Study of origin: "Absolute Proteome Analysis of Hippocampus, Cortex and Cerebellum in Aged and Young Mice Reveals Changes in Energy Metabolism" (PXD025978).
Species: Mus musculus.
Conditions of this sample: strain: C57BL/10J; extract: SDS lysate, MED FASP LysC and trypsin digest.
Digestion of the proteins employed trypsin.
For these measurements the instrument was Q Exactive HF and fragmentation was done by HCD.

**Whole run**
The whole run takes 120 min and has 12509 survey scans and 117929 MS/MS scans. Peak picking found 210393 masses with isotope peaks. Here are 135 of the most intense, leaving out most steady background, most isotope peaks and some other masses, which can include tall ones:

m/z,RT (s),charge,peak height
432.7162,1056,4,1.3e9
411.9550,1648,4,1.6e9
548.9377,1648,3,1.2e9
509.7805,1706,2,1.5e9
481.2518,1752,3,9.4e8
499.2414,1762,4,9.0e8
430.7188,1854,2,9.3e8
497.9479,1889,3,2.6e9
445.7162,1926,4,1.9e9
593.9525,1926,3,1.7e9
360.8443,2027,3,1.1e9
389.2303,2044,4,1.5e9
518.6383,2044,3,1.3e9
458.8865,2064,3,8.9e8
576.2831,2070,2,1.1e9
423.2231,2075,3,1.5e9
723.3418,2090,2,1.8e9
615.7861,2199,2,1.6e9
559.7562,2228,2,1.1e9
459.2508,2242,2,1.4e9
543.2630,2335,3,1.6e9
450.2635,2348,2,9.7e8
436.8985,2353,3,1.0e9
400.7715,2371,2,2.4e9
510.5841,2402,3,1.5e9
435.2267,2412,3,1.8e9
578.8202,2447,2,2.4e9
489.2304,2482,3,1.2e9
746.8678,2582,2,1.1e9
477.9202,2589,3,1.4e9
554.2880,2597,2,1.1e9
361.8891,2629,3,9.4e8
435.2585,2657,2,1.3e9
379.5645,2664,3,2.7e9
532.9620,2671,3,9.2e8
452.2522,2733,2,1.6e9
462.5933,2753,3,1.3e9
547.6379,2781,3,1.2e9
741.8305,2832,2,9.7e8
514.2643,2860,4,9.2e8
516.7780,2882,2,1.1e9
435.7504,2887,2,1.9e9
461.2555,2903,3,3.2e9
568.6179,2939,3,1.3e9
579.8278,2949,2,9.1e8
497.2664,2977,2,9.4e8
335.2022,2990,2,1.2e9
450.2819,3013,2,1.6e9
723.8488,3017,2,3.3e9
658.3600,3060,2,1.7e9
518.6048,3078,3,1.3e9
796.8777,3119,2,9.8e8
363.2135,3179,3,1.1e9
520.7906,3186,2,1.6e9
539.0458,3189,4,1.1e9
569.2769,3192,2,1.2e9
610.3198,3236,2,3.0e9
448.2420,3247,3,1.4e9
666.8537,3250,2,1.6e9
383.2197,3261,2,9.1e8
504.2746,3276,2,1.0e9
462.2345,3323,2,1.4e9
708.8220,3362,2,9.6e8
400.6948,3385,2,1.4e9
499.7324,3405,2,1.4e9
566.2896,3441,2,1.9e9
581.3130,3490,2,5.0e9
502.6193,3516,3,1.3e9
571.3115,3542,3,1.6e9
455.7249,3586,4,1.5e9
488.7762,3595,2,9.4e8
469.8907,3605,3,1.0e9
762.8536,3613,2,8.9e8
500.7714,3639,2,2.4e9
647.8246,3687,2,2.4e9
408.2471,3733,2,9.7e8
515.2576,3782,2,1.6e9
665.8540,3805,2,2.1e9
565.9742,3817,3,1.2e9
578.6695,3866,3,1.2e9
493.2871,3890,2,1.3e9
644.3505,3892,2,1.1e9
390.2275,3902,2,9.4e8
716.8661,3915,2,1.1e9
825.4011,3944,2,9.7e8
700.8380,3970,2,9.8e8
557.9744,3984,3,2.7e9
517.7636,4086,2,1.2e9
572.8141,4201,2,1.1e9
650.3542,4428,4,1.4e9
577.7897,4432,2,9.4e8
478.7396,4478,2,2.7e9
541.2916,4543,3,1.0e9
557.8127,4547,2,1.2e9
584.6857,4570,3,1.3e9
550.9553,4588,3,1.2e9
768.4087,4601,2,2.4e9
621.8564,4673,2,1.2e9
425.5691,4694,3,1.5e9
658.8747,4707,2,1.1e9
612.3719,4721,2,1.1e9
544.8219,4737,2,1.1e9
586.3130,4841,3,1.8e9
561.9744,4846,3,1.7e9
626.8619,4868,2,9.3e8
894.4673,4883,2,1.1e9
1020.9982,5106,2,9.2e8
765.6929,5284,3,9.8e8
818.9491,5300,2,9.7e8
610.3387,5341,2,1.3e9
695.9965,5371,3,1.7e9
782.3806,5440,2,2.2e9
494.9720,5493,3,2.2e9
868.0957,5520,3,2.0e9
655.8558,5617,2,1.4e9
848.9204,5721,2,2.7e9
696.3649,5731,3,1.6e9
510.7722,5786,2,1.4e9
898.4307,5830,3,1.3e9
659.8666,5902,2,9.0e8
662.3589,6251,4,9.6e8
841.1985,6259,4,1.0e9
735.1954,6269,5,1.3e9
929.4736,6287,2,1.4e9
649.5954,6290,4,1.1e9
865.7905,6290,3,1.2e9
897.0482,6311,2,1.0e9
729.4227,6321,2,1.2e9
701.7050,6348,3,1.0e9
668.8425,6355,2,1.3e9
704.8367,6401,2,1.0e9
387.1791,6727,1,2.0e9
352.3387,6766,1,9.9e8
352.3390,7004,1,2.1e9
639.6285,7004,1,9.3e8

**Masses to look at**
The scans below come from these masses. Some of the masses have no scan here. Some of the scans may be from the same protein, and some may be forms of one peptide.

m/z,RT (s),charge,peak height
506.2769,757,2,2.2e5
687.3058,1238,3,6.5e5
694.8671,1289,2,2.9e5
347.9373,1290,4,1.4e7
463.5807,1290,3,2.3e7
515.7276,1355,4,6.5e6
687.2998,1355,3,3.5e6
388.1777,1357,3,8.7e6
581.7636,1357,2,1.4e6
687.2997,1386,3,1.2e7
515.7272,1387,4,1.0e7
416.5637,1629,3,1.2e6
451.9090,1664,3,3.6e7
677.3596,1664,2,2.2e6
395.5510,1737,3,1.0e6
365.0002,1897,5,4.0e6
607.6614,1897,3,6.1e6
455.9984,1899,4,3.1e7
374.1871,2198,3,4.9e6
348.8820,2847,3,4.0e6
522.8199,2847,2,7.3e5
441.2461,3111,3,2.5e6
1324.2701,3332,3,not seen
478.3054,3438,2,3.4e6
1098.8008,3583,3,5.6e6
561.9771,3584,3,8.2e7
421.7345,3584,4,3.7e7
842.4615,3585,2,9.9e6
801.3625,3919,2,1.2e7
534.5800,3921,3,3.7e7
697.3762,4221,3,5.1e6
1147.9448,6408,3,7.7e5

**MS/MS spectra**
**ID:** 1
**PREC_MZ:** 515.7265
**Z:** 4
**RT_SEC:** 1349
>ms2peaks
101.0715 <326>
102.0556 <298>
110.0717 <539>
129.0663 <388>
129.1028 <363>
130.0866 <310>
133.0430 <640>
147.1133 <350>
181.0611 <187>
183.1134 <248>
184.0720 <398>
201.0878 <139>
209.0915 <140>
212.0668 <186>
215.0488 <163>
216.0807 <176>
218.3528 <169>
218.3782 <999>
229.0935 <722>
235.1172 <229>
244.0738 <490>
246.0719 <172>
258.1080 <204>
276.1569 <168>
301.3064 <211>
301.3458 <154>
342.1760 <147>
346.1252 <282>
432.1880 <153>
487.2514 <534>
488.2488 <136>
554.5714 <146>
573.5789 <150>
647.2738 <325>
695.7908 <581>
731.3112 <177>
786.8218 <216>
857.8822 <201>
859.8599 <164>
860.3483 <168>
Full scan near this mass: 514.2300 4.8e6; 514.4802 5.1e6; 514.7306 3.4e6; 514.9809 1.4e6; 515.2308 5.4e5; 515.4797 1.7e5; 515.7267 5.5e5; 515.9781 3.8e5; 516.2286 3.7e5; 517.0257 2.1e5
Candidates, best first:
1) NNLGAEAPHQN(deam)GECHPNEK (high)
Matched peaks: 147.1133 -> y1, 276.1569 -> y2, 487.2514 -> y4, 647.2738 -> y11^2, 695.7908 -> y12^2, 731.3112 -> y13^2, 554.5714 -> y15^3, 859.8599 -> y16^2, 573.5789 -> y16^3, 229.0935 -> b2, 342.1760 -> b3, 129.1028 -> y1-18, 130.0866 -> y1-17, 786.8218 -> y14-18^2, 212.0668 -> b2-17, 129.0663 -> GA internal, 201.0878 -> AE internal, 235.1172 -> PH internal, 258.1080 -> GAE internal, 101.0715 -> imm. Q, 102.0556 -> imm. E, 110.0717 -> imm. H

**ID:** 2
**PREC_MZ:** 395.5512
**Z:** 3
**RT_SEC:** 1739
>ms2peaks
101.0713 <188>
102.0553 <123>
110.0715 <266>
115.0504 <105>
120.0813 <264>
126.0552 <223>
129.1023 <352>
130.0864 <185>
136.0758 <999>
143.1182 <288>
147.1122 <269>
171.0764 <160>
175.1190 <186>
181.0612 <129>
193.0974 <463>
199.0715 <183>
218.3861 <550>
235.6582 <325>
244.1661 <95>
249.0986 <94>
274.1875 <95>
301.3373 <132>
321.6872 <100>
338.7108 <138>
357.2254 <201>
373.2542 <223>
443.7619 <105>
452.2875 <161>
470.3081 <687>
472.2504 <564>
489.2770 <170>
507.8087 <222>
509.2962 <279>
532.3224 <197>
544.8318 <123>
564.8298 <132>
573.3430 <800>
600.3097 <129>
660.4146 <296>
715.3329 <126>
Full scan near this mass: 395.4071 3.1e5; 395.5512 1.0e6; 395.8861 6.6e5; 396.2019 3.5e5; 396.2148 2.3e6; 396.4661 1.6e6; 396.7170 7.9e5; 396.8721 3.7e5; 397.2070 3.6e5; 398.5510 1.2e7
Candidates, best first:
1) RSLDQDPVVR (very high)
Matched peaks: 175.1190 -> y1, 274.1875 -> y2, 373.2542 -> y3, 470.3081 -> y4, 235.6582 -> y4^2, 357.2254 -> b3, 472.2504 -> b4, 600.3097 -> b5, 715.3329 -> b6, 101.0713 -> imm. Q

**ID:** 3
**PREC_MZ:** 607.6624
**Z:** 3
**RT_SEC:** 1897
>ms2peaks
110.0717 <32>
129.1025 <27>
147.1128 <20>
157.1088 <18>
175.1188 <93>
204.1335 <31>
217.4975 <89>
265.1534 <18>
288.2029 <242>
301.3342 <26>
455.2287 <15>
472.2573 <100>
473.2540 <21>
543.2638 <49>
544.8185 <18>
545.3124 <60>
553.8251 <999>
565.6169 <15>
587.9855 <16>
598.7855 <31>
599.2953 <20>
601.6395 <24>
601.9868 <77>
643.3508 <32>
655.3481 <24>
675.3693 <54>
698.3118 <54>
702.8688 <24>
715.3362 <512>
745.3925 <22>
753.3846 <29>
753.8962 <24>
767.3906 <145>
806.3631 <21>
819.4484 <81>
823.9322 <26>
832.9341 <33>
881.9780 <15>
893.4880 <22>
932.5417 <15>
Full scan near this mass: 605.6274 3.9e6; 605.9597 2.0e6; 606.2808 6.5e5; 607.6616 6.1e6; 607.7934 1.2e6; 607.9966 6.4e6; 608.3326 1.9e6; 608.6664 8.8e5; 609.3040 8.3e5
Against scan 2, the neutral mass is about 636.33 Da heavier. Recurring here: that scan's b6 and y1. Moved by the same mass, divided by the ion's charge: that scan's y4^2 to 553.8251 (y9^2 here).
Candidates, best first:
1) RSLDQDPVVRTHEIR (very high)
Matched peaks: 175.1188 -> y1, 288.2029 -> y2, 655.3481 -> y5, 553.8251 -> y9^2, 675.3693 -> y11^2, 832.9341 -> y14^2, 715.3362 -> b6, 702.8688 -> b12^2, 767.3906 -> b13^2, 823.9322 -> b14^2, 157.1088 -> y1-18, 893.4880 -> y7-17, 544.8185 -> y9-18^2, 545.3124 -> y9-17^2, 455.2287 -> b4-17, 698.3118 -> b6-17, 601.9868 -> prec-17^3, 110.0717 -> imm. H

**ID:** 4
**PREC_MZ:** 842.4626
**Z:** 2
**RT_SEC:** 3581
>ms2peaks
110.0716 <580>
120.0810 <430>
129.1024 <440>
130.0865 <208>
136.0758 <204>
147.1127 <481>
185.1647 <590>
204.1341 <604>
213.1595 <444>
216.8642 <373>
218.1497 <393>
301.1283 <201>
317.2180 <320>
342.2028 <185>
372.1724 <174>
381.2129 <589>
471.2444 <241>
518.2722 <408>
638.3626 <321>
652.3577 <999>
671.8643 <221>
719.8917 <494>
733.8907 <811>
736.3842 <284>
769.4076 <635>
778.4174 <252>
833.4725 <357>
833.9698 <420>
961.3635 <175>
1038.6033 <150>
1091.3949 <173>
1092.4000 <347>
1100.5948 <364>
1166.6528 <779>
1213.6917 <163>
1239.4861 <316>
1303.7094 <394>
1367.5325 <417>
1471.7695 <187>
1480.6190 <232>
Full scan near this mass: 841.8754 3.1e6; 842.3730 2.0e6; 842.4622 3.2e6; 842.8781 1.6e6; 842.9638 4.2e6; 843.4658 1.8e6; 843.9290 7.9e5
Candidates, best first:
1) VLEELGQRLQHYAK (very high)
Matched peaks: 147.1127 -> y1, 218.1497 -> y2, 381.2129 -> y3, 518.2722 -> y4, 1100.5948 -> y9, 671.8643 -> y11^2, 1471.7695 -> y12, 736.3842 -> y12^2, 213.1595 -> b2, 342.2028 -> b3, 471.2444 -> b4, 769.4076 -> b7, 1166.6528 -> b10, 1303.7094 -> b11, 652.3577 -> b11^2, 733.8907 -> b12^2, 129.1024 -> y1-18, 130.0865 -> y1-17, 185.1647 -> a2, 301.1283 -> HY internal, 110.0716 -> imm. H, 136.0758 -> imm. Y

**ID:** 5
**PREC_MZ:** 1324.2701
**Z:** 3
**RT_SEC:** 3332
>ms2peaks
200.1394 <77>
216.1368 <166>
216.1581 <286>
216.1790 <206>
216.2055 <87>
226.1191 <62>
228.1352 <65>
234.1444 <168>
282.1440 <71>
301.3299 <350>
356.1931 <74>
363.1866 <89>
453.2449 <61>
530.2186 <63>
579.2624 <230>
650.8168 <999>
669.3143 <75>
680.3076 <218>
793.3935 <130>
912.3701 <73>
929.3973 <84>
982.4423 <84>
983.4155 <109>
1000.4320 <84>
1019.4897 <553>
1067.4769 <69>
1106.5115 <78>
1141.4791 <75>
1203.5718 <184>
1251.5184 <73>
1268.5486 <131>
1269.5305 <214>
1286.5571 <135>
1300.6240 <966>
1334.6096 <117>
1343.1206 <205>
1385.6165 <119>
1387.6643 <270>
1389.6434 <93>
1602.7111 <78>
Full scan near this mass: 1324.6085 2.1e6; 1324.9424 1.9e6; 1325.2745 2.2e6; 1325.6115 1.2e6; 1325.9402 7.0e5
Candidates, best first:
1) NIQQDNSEAGTQPQVQTDGQQTSQSPPSPELTSEESK (high)
Matched peaks: 234.1444 -> y2, 363.1866 -> y3, 579.2624 -> y5, 680.3076 -> y6, 793.3935 -> y7, 1019.4897 -> y9, 1106.5115 -> y10, 1203.5718 -> y11, 1300.6240 -> y12, 650.8168 -> y12^2, 1387.6643 -> y13, 1343.1206 -> y25^2, 228.1352 -> b2, 356.1931 -> b3, 929.3973 -> b8, 1000.4320 -> b9, 1286.5571 -> b12, 216.1368 -> y2-18, 1334.6096 -> y25-17^2, 912.3701 -> b8-17, 983.4155 -> b9-17, 1141.4791 -> b11-17, 1268.5486 -> b12-18, 1269.5305 -> b12-17, 200.1394 -> a2, 226.1191 -> QP internal, 282.1440 -> SPP internal, 453.2449 -> QPQV internal

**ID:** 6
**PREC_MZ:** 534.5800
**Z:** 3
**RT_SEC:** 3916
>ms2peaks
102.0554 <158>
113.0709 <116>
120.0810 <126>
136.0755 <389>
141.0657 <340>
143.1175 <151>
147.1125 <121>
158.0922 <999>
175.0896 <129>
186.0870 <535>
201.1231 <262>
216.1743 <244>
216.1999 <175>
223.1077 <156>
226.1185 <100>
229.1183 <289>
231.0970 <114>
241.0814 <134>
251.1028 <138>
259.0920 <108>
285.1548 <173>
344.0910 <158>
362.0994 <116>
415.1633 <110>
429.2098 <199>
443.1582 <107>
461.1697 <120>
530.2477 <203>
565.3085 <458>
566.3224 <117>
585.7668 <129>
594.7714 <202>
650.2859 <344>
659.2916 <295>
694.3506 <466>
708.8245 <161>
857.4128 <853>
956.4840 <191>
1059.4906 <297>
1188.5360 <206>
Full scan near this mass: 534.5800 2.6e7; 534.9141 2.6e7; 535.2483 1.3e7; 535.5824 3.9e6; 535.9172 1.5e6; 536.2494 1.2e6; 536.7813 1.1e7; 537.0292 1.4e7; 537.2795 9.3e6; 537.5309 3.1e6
Candidates, best first:
1) NAVEECVYEFRDK (very high)
Matched peaks: 147.1125 -> y1, 565.3085 -> y4, 694.3506 -> y5, 857.4128 -> y6, 429.2098 -> y6^2, 956.4840 -> y7, 1059.4906 -> y8, 530.2477 -> y8^2, 1188.5360 -> y9, 594.7714 -> y9^2, 659.2916 -> y10^2, 708.8245 -> y11^2, 186.0870 -> b2, 285.1548 -> b3, 585.7668 -> y9-18^2, 650.2859 -> y10-18^2, 158.0922 -> a2, 201.1231 -> VE-28 internal, 229.1183 -> VE internal, 231.0970 -> EE-28 internal, 241.0814 -> EE-18 internal, 259.0920 -> EE internal, 344.0910 -> EEC-18 internal, 362.0994 -> EEC internal, 461.1697 -> VEEC internal, 102.0554 -> imm. E, 120.0810 -> imm. F, 136.0755 -> imm. Y

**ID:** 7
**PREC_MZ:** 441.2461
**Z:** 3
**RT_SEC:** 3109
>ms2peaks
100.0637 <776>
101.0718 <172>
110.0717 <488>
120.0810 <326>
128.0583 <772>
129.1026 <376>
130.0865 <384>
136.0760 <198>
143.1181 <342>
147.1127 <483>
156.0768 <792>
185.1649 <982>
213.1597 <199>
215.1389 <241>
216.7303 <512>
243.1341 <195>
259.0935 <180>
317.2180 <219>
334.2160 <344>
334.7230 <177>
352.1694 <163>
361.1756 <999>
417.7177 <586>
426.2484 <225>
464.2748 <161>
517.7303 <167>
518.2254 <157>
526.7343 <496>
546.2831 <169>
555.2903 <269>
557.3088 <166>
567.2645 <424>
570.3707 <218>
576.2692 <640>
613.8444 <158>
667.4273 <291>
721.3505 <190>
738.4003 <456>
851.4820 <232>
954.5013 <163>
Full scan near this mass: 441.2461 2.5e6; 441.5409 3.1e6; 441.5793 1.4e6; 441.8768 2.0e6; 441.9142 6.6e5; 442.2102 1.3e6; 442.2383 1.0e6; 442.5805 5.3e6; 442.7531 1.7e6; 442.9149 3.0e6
Relative to scan 4, the neutral mass is about 362.19 Da lighter. Recurring here: that scan's b2. Shifted by that mass, divided by the ion's charge: that scan's y4 to 156.0768 (y1 here), y9 to 738.4003 (y6 here), y12^2 to 555.2903 (y9^2 here).
Candidates, best first:
1) VLEELGQRLQH (moderate)
Matched peaks: 156.0768 -> y1, 738.4003 -> y6, 851.4820 -> y7, 426.2484 -> y7^2, 555.2903 -> y9^2, 213.1597 -> b2, 546.2831 -> y9-18^2, 185.1649 -> a2, 101.0718 -> imm. Q, 110.0717 -> imm. H

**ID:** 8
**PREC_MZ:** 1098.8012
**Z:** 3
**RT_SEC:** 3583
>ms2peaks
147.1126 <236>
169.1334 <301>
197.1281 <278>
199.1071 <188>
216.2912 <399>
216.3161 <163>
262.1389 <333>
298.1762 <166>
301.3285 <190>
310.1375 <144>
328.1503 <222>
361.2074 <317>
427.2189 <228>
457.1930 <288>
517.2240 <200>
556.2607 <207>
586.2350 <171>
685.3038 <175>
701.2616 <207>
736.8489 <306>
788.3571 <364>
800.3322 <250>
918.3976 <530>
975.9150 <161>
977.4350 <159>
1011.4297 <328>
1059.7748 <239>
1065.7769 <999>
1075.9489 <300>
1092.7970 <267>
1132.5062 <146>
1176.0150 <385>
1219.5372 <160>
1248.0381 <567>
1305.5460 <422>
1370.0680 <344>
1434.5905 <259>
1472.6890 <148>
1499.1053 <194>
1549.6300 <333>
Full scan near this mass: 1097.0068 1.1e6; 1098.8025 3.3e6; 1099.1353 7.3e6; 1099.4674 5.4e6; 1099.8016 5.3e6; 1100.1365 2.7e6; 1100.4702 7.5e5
Candidates, best first:
1) VPTEEEDGSSLEADMECPNQRPTESSDVDK (very high)
Matched peaks: 147.1126 -> y1, 262.1389 -> y2, 361.2074 -> y3, 977.4350 -> y9, 1472.6890 -> y13, 736.8489 -> y13^2, 788.3571 -> y14^2, 918.3976 -> y16^2, 975.9150 -> y17^2, 1011.4297 -> y18^2, 1075.9489 -> y19^2, 1176.0150 -> y21^2, 1219.5372 -> y22^2, 1248.0381 -> y23^2, 1305.5460 -> y24^2, 1370.0680 -> y25^2, 1434.5905 -> y26^2, 1499.1053 -> y27^2, 1549.6300 -> y28^2, 1065.7769 -> y29^3, 197.1281 -> b2, 298.1762 -> b3, 427.2189 -> b4, 556.2607 -> b5, 685.3038 -> b6, 800.3322 -> b7, 169.1334 -> a2, 1092.7970 -> prec-18^3, 199.1071 -> PT internal, 310.1375 -> PTE-18 internal, 328.1503 -> PTE internal, 457.1930 -> PTEE internal, 586.2350 -> PTEEE internal, 701.2616 -> PTEEED internal

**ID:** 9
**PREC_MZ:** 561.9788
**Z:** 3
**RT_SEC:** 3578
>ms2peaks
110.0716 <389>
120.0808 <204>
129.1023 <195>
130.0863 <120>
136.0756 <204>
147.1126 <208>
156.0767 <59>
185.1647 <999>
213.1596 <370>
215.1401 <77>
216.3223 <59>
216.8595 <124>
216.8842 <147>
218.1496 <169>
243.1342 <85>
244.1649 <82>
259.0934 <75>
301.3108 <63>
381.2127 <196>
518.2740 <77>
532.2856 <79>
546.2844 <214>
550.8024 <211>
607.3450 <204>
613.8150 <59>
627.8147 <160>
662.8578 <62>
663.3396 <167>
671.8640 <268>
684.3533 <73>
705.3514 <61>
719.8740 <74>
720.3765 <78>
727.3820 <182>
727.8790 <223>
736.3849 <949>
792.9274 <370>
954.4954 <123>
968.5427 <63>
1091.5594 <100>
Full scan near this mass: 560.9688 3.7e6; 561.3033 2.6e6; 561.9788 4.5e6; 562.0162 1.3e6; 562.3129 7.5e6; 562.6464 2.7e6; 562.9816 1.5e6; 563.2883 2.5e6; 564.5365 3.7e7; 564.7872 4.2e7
The same neutral mass as scan 4, in a different charge state and at about the same time. Shared peaks include that scan's b2, y1, y2, y3, y4, y11^2 and y12^2.
Candidates, best first:
1) VLEELGQRLQHYAK (very high)
Matched peaks: 147.1126 -> y1, 218.1496 -> y2, 381.2127 -> y3, 518.2740 -> y4, 550.8024 -> y9^2, 607.3450 -> y10^2, 671.8640 -> y11^2, 736.3849 -> y12^2, 792.9274 -> y13^2, 213.1596 -> b2, 129.1023 -> y1-18, 130.0863 -> y1-17, 662.8578 -> y11-18^2, 727.3820 -> y12-18^2, 727.8790 -> y12-17^2, 185.1647 -> a2, 215.1401 -> LE-28 internal, 243.1342 -> LE internal, 259.0934 -> EE internal, 110.0716 -> imm. H, 136.0756 -> imm. Y

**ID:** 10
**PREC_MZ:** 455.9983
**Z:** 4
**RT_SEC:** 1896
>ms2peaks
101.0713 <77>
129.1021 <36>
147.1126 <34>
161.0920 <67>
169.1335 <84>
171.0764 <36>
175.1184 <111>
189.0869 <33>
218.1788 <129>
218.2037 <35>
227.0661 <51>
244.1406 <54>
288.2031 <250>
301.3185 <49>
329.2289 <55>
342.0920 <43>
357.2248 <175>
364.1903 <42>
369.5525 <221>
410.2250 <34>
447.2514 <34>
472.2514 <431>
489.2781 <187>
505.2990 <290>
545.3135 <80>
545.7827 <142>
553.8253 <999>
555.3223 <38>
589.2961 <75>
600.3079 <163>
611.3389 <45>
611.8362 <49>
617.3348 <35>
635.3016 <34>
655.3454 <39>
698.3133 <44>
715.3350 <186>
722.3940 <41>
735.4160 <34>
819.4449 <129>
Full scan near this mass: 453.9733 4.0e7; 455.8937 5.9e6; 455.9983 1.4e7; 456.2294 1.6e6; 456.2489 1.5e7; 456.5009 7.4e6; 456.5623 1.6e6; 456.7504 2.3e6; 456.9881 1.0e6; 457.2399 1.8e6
Same neutral mass as scan 3, in a different charge state and at about the same time. Recurring here: scan 3's b6, y1, y2 and y9^2.
Candidates, best first:
1) RSLDQDPVVRTHEIR (very high)
Matched peaks: 175.1184 -> y1, 288.2031 -> y2, 505.2990 -> y8^2, 553.8253 -> y9^2, 369.5525 -> y9^3, 611.3389 -> y10^2, 244.1406 -> b2, 357.2248 -> b3, 472.2514 -> b4, 600.3079 -> b5, 715.3350 -> b6, 447.2514 -> y7-17^2, 545.3135 -> y9-17^2, 698.3133 -> b6-17, 329.2289 -> a3, 101.0713 -> imm. Q, 611.8362 -> y10^2+i

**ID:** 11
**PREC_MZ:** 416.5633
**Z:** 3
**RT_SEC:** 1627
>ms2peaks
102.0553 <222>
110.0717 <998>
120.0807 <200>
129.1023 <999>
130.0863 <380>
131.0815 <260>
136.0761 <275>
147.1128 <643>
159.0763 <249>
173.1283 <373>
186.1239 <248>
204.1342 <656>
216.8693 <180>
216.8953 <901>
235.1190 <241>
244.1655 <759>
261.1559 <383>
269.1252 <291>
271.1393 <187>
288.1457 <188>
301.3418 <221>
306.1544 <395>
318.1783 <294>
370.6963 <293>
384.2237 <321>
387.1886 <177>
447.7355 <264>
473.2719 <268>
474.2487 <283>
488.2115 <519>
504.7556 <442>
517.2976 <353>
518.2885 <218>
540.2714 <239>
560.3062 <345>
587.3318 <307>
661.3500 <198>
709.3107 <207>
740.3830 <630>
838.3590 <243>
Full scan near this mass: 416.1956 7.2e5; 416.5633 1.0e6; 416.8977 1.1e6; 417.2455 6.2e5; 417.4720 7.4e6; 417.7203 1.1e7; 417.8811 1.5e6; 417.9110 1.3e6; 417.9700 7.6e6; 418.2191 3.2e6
Candidates, best first:
1) APHPAITSAGTPK (very high)
Matched peaks: 147.1128 -> y1, 244.1655 -> y2, 473.2719 -> y5, 560.3062 -> y6, 661.3500 -> y7, 306.1544 -> b3, 474.2487 -> b5, 587.3318 -> b6, 129.1023 -> y1-18, 130.0863 -> y1-17, 384.2237 -> y4-18, 288.1457 -> b3-18, 110.0717 -> imm. H

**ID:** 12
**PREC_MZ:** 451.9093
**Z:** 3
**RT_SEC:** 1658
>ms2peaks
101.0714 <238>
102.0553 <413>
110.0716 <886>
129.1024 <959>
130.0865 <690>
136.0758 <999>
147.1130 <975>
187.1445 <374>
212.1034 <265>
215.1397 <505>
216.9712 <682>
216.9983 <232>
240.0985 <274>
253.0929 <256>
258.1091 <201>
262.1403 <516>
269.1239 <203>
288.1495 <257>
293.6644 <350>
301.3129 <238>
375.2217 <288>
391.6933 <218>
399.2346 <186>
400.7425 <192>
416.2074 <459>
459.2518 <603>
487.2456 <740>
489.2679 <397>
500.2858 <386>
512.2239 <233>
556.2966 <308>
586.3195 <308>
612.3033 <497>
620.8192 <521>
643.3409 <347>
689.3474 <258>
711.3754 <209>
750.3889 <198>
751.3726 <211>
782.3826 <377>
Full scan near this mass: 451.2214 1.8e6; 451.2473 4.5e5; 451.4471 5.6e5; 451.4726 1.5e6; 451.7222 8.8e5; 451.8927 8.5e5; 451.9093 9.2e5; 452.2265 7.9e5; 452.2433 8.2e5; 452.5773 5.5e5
Candidates, best first:
1) LERTPNGPNIDK (very high)
Matched peaks: 147.1130 -> y1, 262.1403 -> y2, 375.2217 -> y3, 489.2679 -> y4, 586.3195 -> y5, 293.6644 -> y5^2, 643.3409 -> y6, 556.2966 -> y10^2, 620.8192 -> y11^2, 399.2346 -> b3, 500.2858 -> b4, 711.3754 -> b6, 129.1024 -> y1-18, 130.0865 -> y1-17, 612.3033 -> y11-17^2, 750.3889 -> b7-18, 751.3726 -> b7-17, 215.1397 -> a2, 212.1034 -> PN internal, 269.1239 -> PNG internal, 102.0553 -> imm. E

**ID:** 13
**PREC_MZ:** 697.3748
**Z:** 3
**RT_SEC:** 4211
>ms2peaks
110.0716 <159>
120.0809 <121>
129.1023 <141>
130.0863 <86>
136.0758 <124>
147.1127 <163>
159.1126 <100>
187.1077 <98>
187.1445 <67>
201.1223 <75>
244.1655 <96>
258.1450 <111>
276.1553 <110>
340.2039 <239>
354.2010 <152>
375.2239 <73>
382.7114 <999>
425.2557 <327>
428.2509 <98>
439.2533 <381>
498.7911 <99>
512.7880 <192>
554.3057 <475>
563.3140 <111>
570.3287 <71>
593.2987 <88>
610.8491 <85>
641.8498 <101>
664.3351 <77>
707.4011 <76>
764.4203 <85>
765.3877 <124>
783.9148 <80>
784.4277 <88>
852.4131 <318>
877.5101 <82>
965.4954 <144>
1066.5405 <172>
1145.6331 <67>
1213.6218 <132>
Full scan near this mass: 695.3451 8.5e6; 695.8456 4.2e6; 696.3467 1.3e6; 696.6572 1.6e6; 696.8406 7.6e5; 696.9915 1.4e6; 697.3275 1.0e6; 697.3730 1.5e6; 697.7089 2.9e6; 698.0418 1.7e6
Candidates, best first:
1) VRVNTHGIFTISTASMVEK (very high)
Matched peaks: 147.1127 -> y1, 276.1553 -> y2, 375.2239 -> y3, 593.2987 -> y5, 664.3351 -> y6, 765.3877 -> y7, 852.4131 -> y8, 965.4954 -> y9, 1066.5405 -> y10, 1213.6218 -> y11, 570.3287 -> b5, 707.4011 -> b6, 354.2010 -> b6^2, 764.4203 -> b7, 382.7114 -> b7^2, 877.5101 -> b8, 439.2533 -> b8^2, 512.7880 -> b9^2, 563.3140 -> b10^2, 129.1023 -> y1-18, 130.0863 -> y1-17, 258.1450 -> y2-18, 120.0809 -> b2-17^2, 554.3057 -> b10-18^2, 610.8491 -> b11-18^2, 783.9148 -> b15-18^2, 784.4277 -> b15-17^2, 201.1223 -> IS internal, 110.0716 -> imm. H

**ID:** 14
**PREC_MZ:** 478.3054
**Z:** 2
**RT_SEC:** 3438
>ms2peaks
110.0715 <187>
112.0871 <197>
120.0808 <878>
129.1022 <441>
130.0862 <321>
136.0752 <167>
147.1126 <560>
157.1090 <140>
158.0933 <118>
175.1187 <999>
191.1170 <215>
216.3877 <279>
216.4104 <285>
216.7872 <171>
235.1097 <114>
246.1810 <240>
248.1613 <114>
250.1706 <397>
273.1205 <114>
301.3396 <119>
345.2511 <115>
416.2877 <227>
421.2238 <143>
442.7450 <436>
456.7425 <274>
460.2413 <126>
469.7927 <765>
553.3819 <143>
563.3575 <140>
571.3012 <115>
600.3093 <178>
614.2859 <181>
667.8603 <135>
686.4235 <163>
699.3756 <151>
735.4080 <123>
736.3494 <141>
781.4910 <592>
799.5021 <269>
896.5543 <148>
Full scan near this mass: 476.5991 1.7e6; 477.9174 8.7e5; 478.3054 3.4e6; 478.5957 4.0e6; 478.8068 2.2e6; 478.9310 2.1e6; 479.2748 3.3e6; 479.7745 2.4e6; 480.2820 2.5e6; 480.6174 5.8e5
Candidates, best first:
1) RLLLGLDR (very high)
Matched peaks: 175.1187 -> y1, 686.4235 -> y6, 799.5021 -> y7, 553.3819 -> b5, 781.4910 -> b7, 157.1090 -> y1-18, 158.0933 -> y1-17, 273.1205 -> y2-17, 469.7927 -> prec-17^2, 112.0871 -> imm. R-17

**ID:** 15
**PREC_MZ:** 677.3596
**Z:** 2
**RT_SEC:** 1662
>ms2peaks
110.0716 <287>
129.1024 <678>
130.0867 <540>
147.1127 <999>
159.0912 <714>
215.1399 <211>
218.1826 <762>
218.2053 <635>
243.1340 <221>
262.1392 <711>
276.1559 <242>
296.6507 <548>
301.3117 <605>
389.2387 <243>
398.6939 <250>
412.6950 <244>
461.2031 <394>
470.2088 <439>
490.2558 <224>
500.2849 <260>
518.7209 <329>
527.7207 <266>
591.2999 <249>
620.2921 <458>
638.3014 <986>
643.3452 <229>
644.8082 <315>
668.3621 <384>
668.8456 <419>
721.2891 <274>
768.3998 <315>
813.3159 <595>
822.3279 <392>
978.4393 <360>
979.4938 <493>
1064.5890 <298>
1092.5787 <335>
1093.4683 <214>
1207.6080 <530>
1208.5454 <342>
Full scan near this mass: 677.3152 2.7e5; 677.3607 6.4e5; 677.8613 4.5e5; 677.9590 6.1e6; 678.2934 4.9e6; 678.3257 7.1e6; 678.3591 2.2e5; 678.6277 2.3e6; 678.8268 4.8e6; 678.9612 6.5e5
Same neutral mass as scan 12, in a different charge state and at about the same time. Shared peaks include that scan's b4, y1, y2 and y6.
Candidates, best first:
1) LERTPNGPNIDK (very high)
Matched peaks: 147.1127 -> y1, 262.1392 -> y2, 643.3452 -> y6, 243.1340 -> b2, 500.2849 -> b4, 768.3998 -> b7, 979.4938 -> b9, 490.2558 -> b9^2, 1092.5787 -> b10, 1207.6080 -> b11, 129.1024 -> y1-18, 130.0867 -> y1-17, 215.1399 -> a2, 1064.5890 -> a10, 668.8456 -> prec-17^2
Probable co-eluting peptide: EAGRSHWDDGTNDSDLEK/3 at m/z 677.96, with 276.1559 -> y2, 389.2387 -> y3, 591.2999 -> y5, 638.3014 -> b6, 978.4393 -> y9, 1093.4683 -> y10

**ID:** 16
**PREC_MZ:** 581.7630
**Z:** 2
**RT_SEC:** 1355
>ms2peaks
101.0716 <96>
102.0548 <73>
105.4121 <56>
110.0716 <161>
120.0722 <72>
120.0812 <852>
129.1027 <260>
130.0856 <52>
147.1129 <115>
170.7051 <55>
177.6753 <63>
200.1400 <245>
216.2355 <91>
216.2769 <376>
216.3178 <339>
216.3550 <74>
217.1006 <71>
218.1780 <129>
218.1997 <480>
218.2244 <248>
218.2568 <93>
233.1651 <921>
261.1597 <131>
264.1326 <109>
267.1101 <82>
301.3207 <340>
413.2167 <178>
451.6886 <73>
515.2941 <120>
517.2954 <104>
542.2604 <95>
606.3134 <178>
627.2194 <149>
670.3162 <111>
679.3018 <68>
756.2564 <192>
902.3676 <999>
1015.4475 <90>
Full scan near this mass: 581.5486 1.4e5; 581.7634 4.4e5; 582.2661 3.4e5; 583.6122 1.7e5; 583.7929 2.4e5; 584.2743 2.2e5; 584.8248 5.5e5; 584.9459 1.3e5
Candidates, best first:
1) FICEQEHEK (very high)
Matched peaks: 147.1129 -> y1, 413.2167 -> y3, 542.2604 -> y4, 670.3162 -> y5, 902.3676 -> y7, 451.6886 -> y7^2, 1015.4475 -> y8, 261.1597 -> b2, 129.1027 -> y1-18, 130.0856 -> y1-17, 233.1651 -> a2, 217.1006 -> IC internal, 267.1101 -> EH internal, 101.0716 -> imm. Q, 102.0548 -> imm. E, 110.0716 -> imm. H, 120.0812 -> imm. F

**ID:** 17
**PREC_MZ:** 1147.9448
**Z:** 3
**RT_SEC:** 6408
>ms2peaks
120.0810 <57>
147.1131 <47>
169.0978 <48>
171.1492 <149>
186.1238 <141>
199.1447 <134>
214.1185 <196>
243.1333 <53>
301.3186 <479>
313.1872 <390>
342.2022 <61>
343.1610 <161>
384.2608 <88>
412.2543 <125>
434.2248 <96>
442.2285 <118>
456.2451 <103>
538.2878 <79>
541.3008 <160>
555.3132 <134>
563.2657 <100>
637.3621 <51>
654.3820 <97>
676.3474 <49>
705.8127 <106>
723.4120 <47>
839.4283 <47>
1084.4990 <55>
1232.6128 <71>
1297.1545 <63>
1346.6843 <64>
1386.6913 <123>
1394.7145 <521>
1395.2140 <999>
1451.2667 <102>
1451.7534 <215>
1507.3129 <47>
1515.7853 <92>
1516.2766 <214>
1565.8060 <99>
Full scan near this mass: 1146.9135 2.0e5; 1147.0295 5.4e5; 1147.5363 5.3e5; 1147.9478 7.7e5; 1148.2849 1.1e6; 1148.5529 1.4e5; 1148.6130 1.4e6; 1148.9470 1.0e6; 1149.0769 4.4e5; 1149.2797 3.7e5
Candidates, best first:
1) VVNVELPVEANLVWQLGRDLLNMYIETEGK (high)
Matched peaks: 147.1131 -> y1, 434.2248 -> y4, 563.2657 -> y5, 676.3474 -> y6, 1084.4990 -> y9, 1394.7145 -> y24^2, 1451.2667 -> y25^2, 1515.7853 -> y26^2, 199.1447 -> b2, 313.1872 -> b3, 412.2543 -> b4, 541.3008 -> b5, 654.3820 -> b6, 186.1238 -> y2-18, 637.3621 -> b6-17, 171.1492 -> a2, 384.2608 -> a4, 342.2022 -> VEL internal, 343.1610 -> NVE internal, 442.2285 -> VNVE internal, 456.2451 -> NVEL internal, 1395.2140 -> y24^2+i, 1516.2766 -> y26^2+i

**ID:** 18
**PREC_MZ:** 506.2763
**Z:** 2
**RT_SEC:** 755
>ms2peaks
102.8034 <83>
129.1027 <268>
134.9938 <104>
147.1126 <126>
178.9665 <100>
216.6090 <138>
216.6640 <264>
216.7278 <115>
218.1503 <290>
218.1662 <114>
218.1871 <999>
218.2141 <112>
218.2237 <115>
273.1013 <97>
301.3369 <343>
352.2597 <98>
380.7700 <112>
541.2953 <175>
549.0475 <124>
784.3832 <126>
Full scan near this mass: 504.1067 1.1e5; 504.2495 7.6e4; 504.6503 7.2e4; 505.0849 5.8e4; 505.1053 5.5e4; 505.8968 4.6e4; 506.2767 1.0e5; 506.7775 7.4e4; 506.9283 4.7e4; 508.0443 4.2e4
Candidates, best first:
1) KVDQPPEAK (high)
Matched peaks: 147.1126 -> y1, 218.1503 -> y2, 541.2953 -> y5, 784.3832 -> y7, 129.1027 -> y1-18

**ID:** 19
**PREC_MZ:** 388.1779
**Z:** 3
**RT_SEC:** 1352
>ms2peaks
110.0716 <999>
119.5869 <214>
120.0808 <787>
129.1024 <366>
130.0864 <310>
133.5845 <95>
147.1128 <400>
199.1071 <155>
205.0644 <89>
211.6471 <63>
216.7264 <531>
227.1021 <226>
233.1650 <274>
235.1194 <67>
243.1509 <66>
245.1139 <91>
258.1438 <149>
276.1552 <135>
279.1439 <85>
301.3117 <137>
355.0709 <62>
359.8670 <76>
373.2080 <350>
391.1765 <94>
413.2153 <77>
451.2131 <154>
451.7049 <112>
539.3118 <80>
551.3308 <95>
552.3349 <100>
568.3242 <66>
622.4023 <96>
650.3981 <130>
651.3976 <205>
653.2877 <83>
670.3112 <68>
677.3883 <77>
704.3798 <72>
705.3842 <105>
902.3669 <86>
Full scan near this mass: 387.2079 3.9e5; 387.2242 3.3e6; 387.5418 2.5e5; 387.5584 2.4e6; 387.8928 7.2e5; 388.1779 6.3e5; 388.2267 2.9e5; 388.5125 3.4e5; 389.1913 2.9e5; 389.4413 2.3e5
Same neutral mass as scan 16, in a different charge state and at about the same time. Recurring here: scan 16's y1, y3, y5 and y7.
Candidates, best first:
1) FICEQEHEK (very high)
Matched peaks: 147.1128 -> y1, 276.1552 -> y2, 413.2153 -> y3, 670.3112 -> y5, 902.3669 -> y7, 129.1024 -> y1-18, 130.0864 -> y1-17, 258.1438 -> y2-18, 653.2877 -> y5-17, 391.1765 -> y6-18^2, 243.1509 -> b2-18, 233.1650 -> a2, 110.0716 -> imm. H, 120.0808 -> imm. F

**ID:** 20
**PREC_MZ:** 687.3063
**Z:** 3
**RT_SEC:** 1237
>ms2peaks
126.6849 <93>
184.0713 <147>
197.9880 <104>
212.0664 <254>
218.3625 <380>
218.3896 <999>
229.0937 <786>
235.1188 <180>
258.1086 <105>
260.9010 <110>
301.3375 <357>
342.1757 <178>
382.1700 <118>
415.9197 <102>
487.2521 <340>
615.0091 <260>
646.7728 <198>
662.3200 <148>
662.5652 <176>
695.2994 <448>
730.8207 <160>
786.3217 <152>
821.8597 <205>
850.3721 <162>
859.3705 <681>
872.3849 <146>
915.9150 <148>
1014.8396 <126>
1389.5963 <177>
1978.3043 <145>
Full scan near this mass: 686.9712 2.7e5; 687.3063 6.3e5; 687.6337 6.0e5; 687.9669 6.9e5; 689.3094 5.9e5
Candidates, best first:
1) NNLGAEAPHQNGECHPNEK as its M+1 isotope (high)
Matched peaks: 487.2521 -> y4, 646.7728 -> y11^2, 1389.5963 -> y12, 695.2994 -> y12^2, 730.8207 -> y13^2, 859.3705 -> y16^2, 915.9150 -> y17^2, 229.0937 -> b2, 342.1757 -> b3, 821.8597 -> y15-18^2, 850.3721 -> y16-18^2, 212.0664 -> b2-17, 382.1700 -> b4-17, 235.1188 -> PH internal, 258.1086 -> GAE internal

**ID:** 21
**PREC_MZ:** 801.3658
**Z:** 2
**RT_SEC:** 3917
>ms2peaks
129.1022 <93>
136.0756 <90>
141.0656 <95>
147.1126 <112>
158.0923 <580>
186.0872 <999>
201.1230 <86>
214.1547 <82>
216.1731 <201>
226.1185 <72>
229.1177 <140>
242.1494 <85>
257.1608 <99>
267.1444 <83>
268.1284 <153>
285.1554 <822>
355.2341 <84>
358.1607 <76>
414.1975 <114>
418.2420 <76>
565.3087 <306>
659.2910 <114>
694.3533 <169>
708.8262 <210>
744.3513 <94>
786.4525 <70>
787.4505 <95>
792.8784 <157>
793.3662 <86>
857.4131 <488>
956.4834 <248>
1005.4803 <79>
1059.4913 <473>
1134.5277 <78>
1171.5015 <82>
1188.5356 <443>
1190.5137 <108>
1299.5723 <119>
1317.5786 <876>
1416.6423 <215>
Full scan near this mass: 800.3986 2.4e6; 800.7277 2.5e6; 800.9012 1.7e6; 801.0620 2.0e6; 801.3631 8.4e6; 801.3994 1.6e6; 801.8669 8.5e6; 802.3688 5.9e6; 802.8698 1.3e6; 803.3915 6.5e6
Same neutral mass as scan 6, at another charge and at about the same time. Shared peaks include that scan's y4, y5, y6, y7, y8, y9, y10^2 and y11^2.
Candidates, best first:
1) NAVEECVYEFRDK (very high)
Matched peaks: 147.1126 -> y1, 418.2420 -> y3, 565.3087 -> y4, 694.3533 -> y5, 857.4131 -> y6, 956.4834 -> y7, 1059.4913 -> y8, 1188.5356 -> y9, 1317.5786 -> y10, 659.2910 -> y10^2, 1416.6423 -> y11, 708.8262 -> y11^2, 744.3513 -> y12^2, 186.0872 -> b2, 285.1554 -> b3, 414.1975 -> b4, 129.1022 -> y1-18, 1171.5015 -> y9-17, 1299.5723 -> y10-18, 267.1444 -> b3-18, 268.1284 -> b3-17, 158.0923 -> a2, 257.1608 -> a3, 201.1230 -> VE-28 internal, 229.1177 -> VE internal, 358.1607 -> VEE internal, 136.0756 -> imm. Y

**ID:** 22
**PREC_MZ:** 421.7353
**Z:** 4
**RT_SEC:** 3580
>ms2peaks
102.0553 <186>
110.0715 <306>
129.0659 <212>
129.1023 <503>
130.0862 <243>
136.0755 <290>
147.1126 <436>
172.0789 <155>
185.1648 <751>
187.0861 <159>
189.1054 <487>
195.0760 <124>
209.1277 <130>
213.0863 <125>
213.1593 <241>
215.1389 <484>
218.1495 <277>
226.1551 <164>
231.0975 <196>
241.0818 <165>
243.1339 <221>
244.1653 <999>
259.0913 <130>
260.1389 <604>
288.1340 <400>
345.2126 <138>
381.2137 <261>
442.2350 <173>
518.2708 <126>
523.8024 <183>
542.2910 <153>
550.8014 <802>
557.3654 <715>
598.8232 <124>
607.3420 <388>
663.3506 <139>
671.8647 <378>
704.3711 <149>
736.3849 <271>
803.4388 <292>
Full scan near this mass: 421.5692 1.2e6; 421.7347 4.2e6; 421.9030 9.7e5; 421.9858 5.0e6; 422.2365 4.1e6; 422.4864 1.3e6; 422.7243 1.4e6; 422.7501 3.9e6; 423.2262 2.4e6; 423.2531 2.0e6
Same neutral mass as scan 4, in a different charge state and at about the same time. Shared peaks include scan 4's b2, y1, y2, y3, y4, y11^2 and y12^2.
Candidates, best first:
1) VLEELGQRLQHYAK (very high)
Matched peaks: 147.1126 -> y1, 218.1495 -> y2, 381.2137 -> y3, 518.2708 -> y4, 550.8014 -> y9^2, 607.3420 -> y10^2, 671.8647 -> y11^2, 736.3849 -> y12^2, 213.1593 -> b2, 129.1023 -> y1-18, 130.0862 -> y1-17, 542.2910 -> y9-17^2, 598.8232 -> y10-17^2, 663.3506 -> y11-17^2, 185.1648 -> a2, 215.1389 -> LE-28 internal, 231.0975 -> EE-28 internal, 241.0818 -> EE-18 internal, 243.1339 -> LE internal, 259.0913 -> EE internal, 102.0553 -> imm. E, 110.0715 -> imm. H, 136.0755 -> imm. Y

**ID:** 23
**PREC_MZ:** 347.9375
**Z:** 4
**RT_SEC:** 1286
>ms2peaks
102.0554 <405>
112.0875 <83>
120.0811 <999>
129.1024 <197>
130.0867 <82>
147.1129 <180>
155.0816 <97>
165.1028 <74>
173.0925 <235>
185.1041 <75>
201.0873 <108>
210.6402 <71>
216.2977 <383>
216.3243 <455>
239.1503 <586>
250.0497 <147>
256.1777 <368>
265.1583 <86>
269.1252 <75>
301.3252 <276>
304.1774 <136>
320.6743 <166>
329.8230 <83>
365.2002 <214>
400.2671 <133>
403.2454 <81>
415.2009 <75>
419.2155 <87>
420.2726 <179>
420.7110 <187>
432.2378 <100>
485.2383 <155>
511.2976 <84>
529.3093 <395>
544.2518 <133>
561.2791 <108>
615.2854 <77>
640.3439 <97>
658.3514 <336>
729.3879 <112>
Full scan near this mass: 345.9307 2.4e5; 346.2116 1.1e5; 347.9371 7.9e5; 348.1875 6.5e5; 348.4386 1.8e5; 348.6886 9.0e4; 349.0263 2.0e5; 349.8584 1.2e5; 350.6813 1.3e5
Candidates, best first:
1) VRFQEAEERPK (very high)
Matched peaks: 147.1129 -> y1, 400.2671 -> y3, 529.3093 -> y4, 265.1583 -> y4^2, 658.3514 -> y5, 729.3879 -> y6, 365.2002 -> y6^2, 256.1777 -> b2, 403.2454 -> b3, 129.1024 -> y1-18, 130.0867 -> y1-17, 511.2976 -> y4-18, 640.3439 -> y5-18, 320.6743 -> y5-18^2, 420.7110 -> y7-18^2, 485.2383 -> y8-17^2, 239.1503 -> b2-17, 120.0811 -> b2-17^2, 173.0925 -> EA-28 internal, 201.0873 -> EA internal, 304.1774 -> RF internal, 432.2378 -> RFQ internal, 561.2791 -> RFQE internal, 102.0554 -> imm. E, 112.0875 -> imm. R-17

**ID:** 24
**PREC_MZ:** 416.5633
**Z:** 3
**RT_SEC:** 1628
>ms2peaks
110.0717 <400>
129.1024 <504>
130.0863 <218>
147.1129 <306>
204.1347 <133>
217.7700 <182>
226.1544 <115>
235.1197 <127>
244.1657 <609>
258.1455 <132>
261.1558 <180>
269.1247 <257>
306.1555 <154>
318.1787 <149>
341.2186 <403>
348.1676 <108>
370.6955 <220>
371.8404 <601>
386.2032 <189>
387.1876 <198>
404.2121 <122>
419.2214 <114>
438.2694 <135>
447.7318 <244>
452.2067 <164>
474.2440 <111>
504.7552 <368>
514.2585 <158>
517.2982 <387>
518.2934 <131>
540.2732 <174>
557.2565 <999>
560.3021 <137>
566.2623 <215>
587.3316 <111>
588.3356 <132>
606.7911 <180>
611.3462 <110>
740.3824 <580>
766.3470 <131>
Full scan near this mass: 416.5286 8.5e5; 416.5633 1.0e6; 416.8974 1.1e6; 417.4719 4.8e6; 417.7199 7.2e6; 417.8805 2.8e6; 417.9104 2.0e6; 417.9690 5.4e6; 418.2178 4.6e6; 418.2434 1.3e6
The same precursor as scan 11 and at about the same time. The peaks in common include scan 11's b3, b5, b6, y1, y2 and y6.
Candidates, best first:
1) APHPAITSAGTPK (very high)
Matched peaks: 147.1129 -> y1, 244.1657 -> y2, 560.3021 -> y6, 306.1555 -> b3, 474.2440 -> b5, 587.3316 -> b6, 129.1024 -> y1-18, 130.0863 -> y1-17, 226.1544 -> y2-18, 110.0717 -> imm. H

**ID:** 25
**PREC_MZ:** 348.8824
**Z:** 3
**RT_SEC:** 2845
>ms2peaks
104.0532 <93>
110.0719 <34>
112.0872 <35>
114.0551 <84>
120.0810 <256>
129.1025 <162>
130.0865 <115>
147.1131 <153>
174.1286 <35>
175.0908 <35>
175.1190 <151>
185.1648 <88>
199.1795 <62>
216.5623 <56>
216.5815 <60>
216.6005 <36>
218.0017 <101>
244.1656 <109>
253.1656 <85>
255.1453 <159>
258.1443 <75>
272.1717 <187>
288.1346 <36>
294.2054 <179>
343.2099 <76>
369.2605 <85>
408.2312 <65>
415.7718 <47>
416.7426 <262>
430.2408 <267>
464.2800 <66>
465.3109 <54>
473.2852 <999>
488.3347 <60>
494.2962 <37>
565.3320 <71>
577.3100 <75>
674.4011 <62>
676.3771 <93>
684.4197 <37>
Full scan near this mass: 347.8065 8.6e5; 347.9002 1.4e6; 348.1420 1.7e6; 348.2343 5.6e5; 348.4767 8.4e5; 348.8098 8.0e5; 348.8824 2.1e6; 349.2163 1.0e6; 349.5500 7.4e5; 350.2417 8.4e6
Candidates, best first:
1) VLRVFSAPR (very high)
Matched peaks: 175.1190 -> y1, 272.1717 -> y2, 343.2099 -> y3, 430.2408 -> y4, 577.3100 -> y5, 676.3771 -> y6, 416.7426 -> y7^2, 473.2852 -> y8^2, 369.2605 -> b3, 255.1453 -> y2-17, 408.2312 -> y7-17^2, 464.2800 -> y8-18^2, 684.4197 -> b6-18, 185.1648 -> a2, 112.0872 -> imm. R-17, 120.0810 -> imm. F

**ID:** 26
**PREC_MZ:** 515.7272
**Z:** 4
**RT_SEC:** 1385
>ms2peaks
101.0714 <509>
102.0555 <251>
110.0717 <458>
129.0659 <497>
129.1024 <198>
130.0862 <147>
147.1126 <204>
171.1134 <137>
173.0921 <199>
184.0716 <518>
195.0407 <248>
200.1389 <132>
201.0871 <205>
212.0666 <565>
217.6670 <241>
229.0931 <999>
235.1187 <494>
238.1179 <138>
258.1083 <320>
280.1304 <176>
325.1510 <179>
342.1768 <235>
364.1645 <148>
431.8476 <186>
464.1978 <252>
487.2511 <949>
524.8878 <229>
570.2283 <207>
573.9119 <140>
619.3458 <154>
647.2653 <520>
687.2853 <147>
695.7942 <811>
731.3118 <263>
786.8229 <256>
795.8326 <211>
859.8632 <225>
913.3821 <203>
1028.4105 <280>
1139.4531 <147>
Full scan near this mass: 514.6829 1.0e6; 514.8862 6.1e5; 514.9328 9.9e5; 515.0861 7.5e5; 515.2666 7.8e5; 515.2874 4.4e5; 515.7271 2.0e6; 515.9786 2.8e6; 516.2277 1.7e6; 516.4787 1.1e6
The same precursor as scan 1. Recurring here: scan 1's b2, b3, y1, y4, y11^2, y12^2, y13^2 and y16^2.
Candidates, best first:
1) NNLGAEAPHQN(deam)GECHPNEK (very high)
Matched peaks: 147.1126 -> y1, 487.2511 -> y4, 364.1645 -> y6^2, 913.3821 -> y8, 1028.4105 -> y9, 647.2653 -> y11^2, 431.8476 -> y11^3, 695.7942 -> y12^2, 464.1978 -> y12^3, 731.3118 -> y13^2, 795.8326 -> y14^2, 859.8632 -> y16^2, 229.0931 -> b2, 342.1768 -> b3, 129.1024 -> y1-18, 130.0862 -> y1-17, 570.2283 -> y10-17^2, 687.2853 -> y12-17^2, 786.8229 -> y14-18^2, 212.0666 -> b2-17, 325.1510 -> b3-17, 129.0659 -> GA internal, 171.1134 -> LG internal, 173.0921 -> AE-28 internal, 201.0871 -> AE internal, 235.1187 -> PH internal, 258.1083 -> GAE internal, 101.0714 -> imm. Q, 102.0555 -> imm. E, 110.0717 -> imm. H

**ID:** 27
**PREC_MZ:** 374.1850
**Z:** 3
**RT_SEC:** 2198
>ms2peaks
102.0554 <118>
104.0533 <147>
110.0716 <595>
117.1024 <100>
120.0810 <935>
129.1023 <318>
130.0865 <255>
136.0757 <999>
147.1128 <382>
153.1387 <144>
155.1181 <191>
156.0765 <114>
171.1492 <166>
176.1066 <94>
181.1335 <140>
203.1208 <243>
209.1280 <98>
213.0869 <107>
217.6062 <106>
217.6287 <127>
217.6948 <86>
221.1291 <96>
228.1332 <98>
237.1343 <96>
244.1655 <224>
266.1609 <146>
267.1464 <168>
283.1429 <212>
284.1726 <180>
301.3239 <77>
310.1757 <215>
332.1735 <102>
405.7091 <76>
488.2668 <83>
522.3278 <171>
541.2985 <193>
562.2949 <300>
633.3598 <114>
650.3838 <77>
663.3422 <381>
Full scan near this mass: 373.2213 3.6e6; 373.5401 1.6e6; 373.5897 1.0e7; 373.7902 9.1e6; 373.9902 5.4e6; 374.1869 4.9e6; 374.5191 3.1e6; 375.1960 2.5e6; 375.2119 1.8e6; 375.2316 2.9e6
Candidates, best first:
1) YFFTGSRDK (very high)
Matched peaks: 147.1128 -> y1, 562.2949 -> y5, 663.3422 -> y6, 332.1735 -> y6^2, 405.7091 -> y7^2, 129.1023 -> y1-18, 130.0865 -> y1-17, 283.1429 -> a2, 120.0810 -> imm. F, 136.0757 -> imm. Y

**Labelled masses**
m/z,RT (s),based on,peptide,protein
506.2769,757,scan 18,KVDQPPEAK,Hsph1
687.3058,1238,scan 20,NNLGAEAPHQNGECHPNEK as its M+1 isotope,Hsph1
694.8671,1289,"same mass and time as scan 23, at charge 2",VRFQEAEERPK,Hsph1
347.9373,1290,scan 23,VRFQEAEERPK,Hsph1
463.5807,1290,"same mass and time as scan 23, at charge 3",VRFQEAEERPK,Hsph1
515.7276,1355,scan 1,NNLGAEAPHQN(deam)GECHPNEK,Hsph1
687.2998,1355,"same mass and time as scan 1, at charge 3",NNLGAEAPHQN(deam)GECHPNEK,Hsph1
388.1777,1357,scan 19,FICEQEHEK,Hsph1
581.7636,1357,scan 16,FICEQEHEK,Hsph1
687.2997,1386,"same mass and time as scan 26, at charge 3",NNLGAEAPHQN(deam)GECHPNEK,Hsph1
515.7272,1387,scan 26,NNLGAEAPHQN(deam)GECHPNEK,Hsph1
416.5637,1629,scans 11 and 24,APHPAITSAGTPK,Cdk5r1
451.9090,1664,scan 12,LERTPNGPNIDK,Hsph1
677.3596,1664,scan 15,LERTPNGPNIDK,Hsph1
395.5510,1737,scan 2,RSLDQDPVVR,Hsph1
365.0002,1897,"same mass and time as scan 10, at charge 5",RSLDQDPVVRTHEIR,Hsph1
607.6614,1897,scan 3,RSLDQDPVVRTHEIR,Hsph1
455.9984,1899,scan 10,RSLDQDPVVRTHEIR,Hsph1
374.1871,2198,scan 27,YFFTGSRDK,Elp2
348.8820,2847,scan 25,VLRVFSAPR,Elp2
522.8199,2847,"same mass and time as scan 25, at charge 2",VLRVFSAPR,Elp2
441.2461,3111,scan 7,VLEELGQRLQH (uncertain),"Hsph1, if the peptide is right"
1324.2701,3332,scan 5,NIQQDNSEAGTQPQVQTDGQQTSQSPPSPELTSEESK,Hsph1
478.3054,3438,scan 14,RLLLGLDR,Cdk5r1
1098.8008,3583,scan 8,VPTEEEDGSSLEADMECPNQRPTESSDVDK,Hsph1
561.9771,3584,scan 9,VLEELGQRLQHYAK,Hsph1
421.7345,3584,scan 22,VLEELGQRLQHYAK,Hsph1
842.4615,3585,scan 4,VLEELGQRLQHYAK,Hsph1
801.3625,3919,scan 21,NAVEECVYEFRDK,Hsph1
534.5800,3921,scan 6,NAVEECVYEFRDK,Hsph1
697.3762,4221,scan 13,VRVNTHGIFTISTASMVEK,Hsph1
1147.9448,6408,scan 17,VVNVELPVEANLVWQLGRDLLNMYIETEGK,Hsph1

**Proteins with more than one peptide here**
- Scans 1, 2, 3, 4, 5, 6, 8, 9, 10, 12, 13, 15, 16, 17, 18, 19, 20, 21, 22, 23 and 26: 13 peptides of Heat shock protein 105 kDa (Hsph1, Q61699). These scans cover residues 482-567, 578-586, 592-621, 637-649, 657-665, 705-729, 773-787, 813-824 and 832-850 of its 858 residues. Scan 7 may belong here too.
- Scans 11, 14 and 24: 2 peptides of Cyclin-dependent kinase 5 activator 1 (Cdk5r1, P61809). These scans cover residues 128-140 and 300-307 of its 307 residues.
- Scans 25 and 27: 2 peptides of Elongator complex protein 2 (Elp2, Q91WG4). These scans cover residues 462-470 and 683-691 of its 831 residues.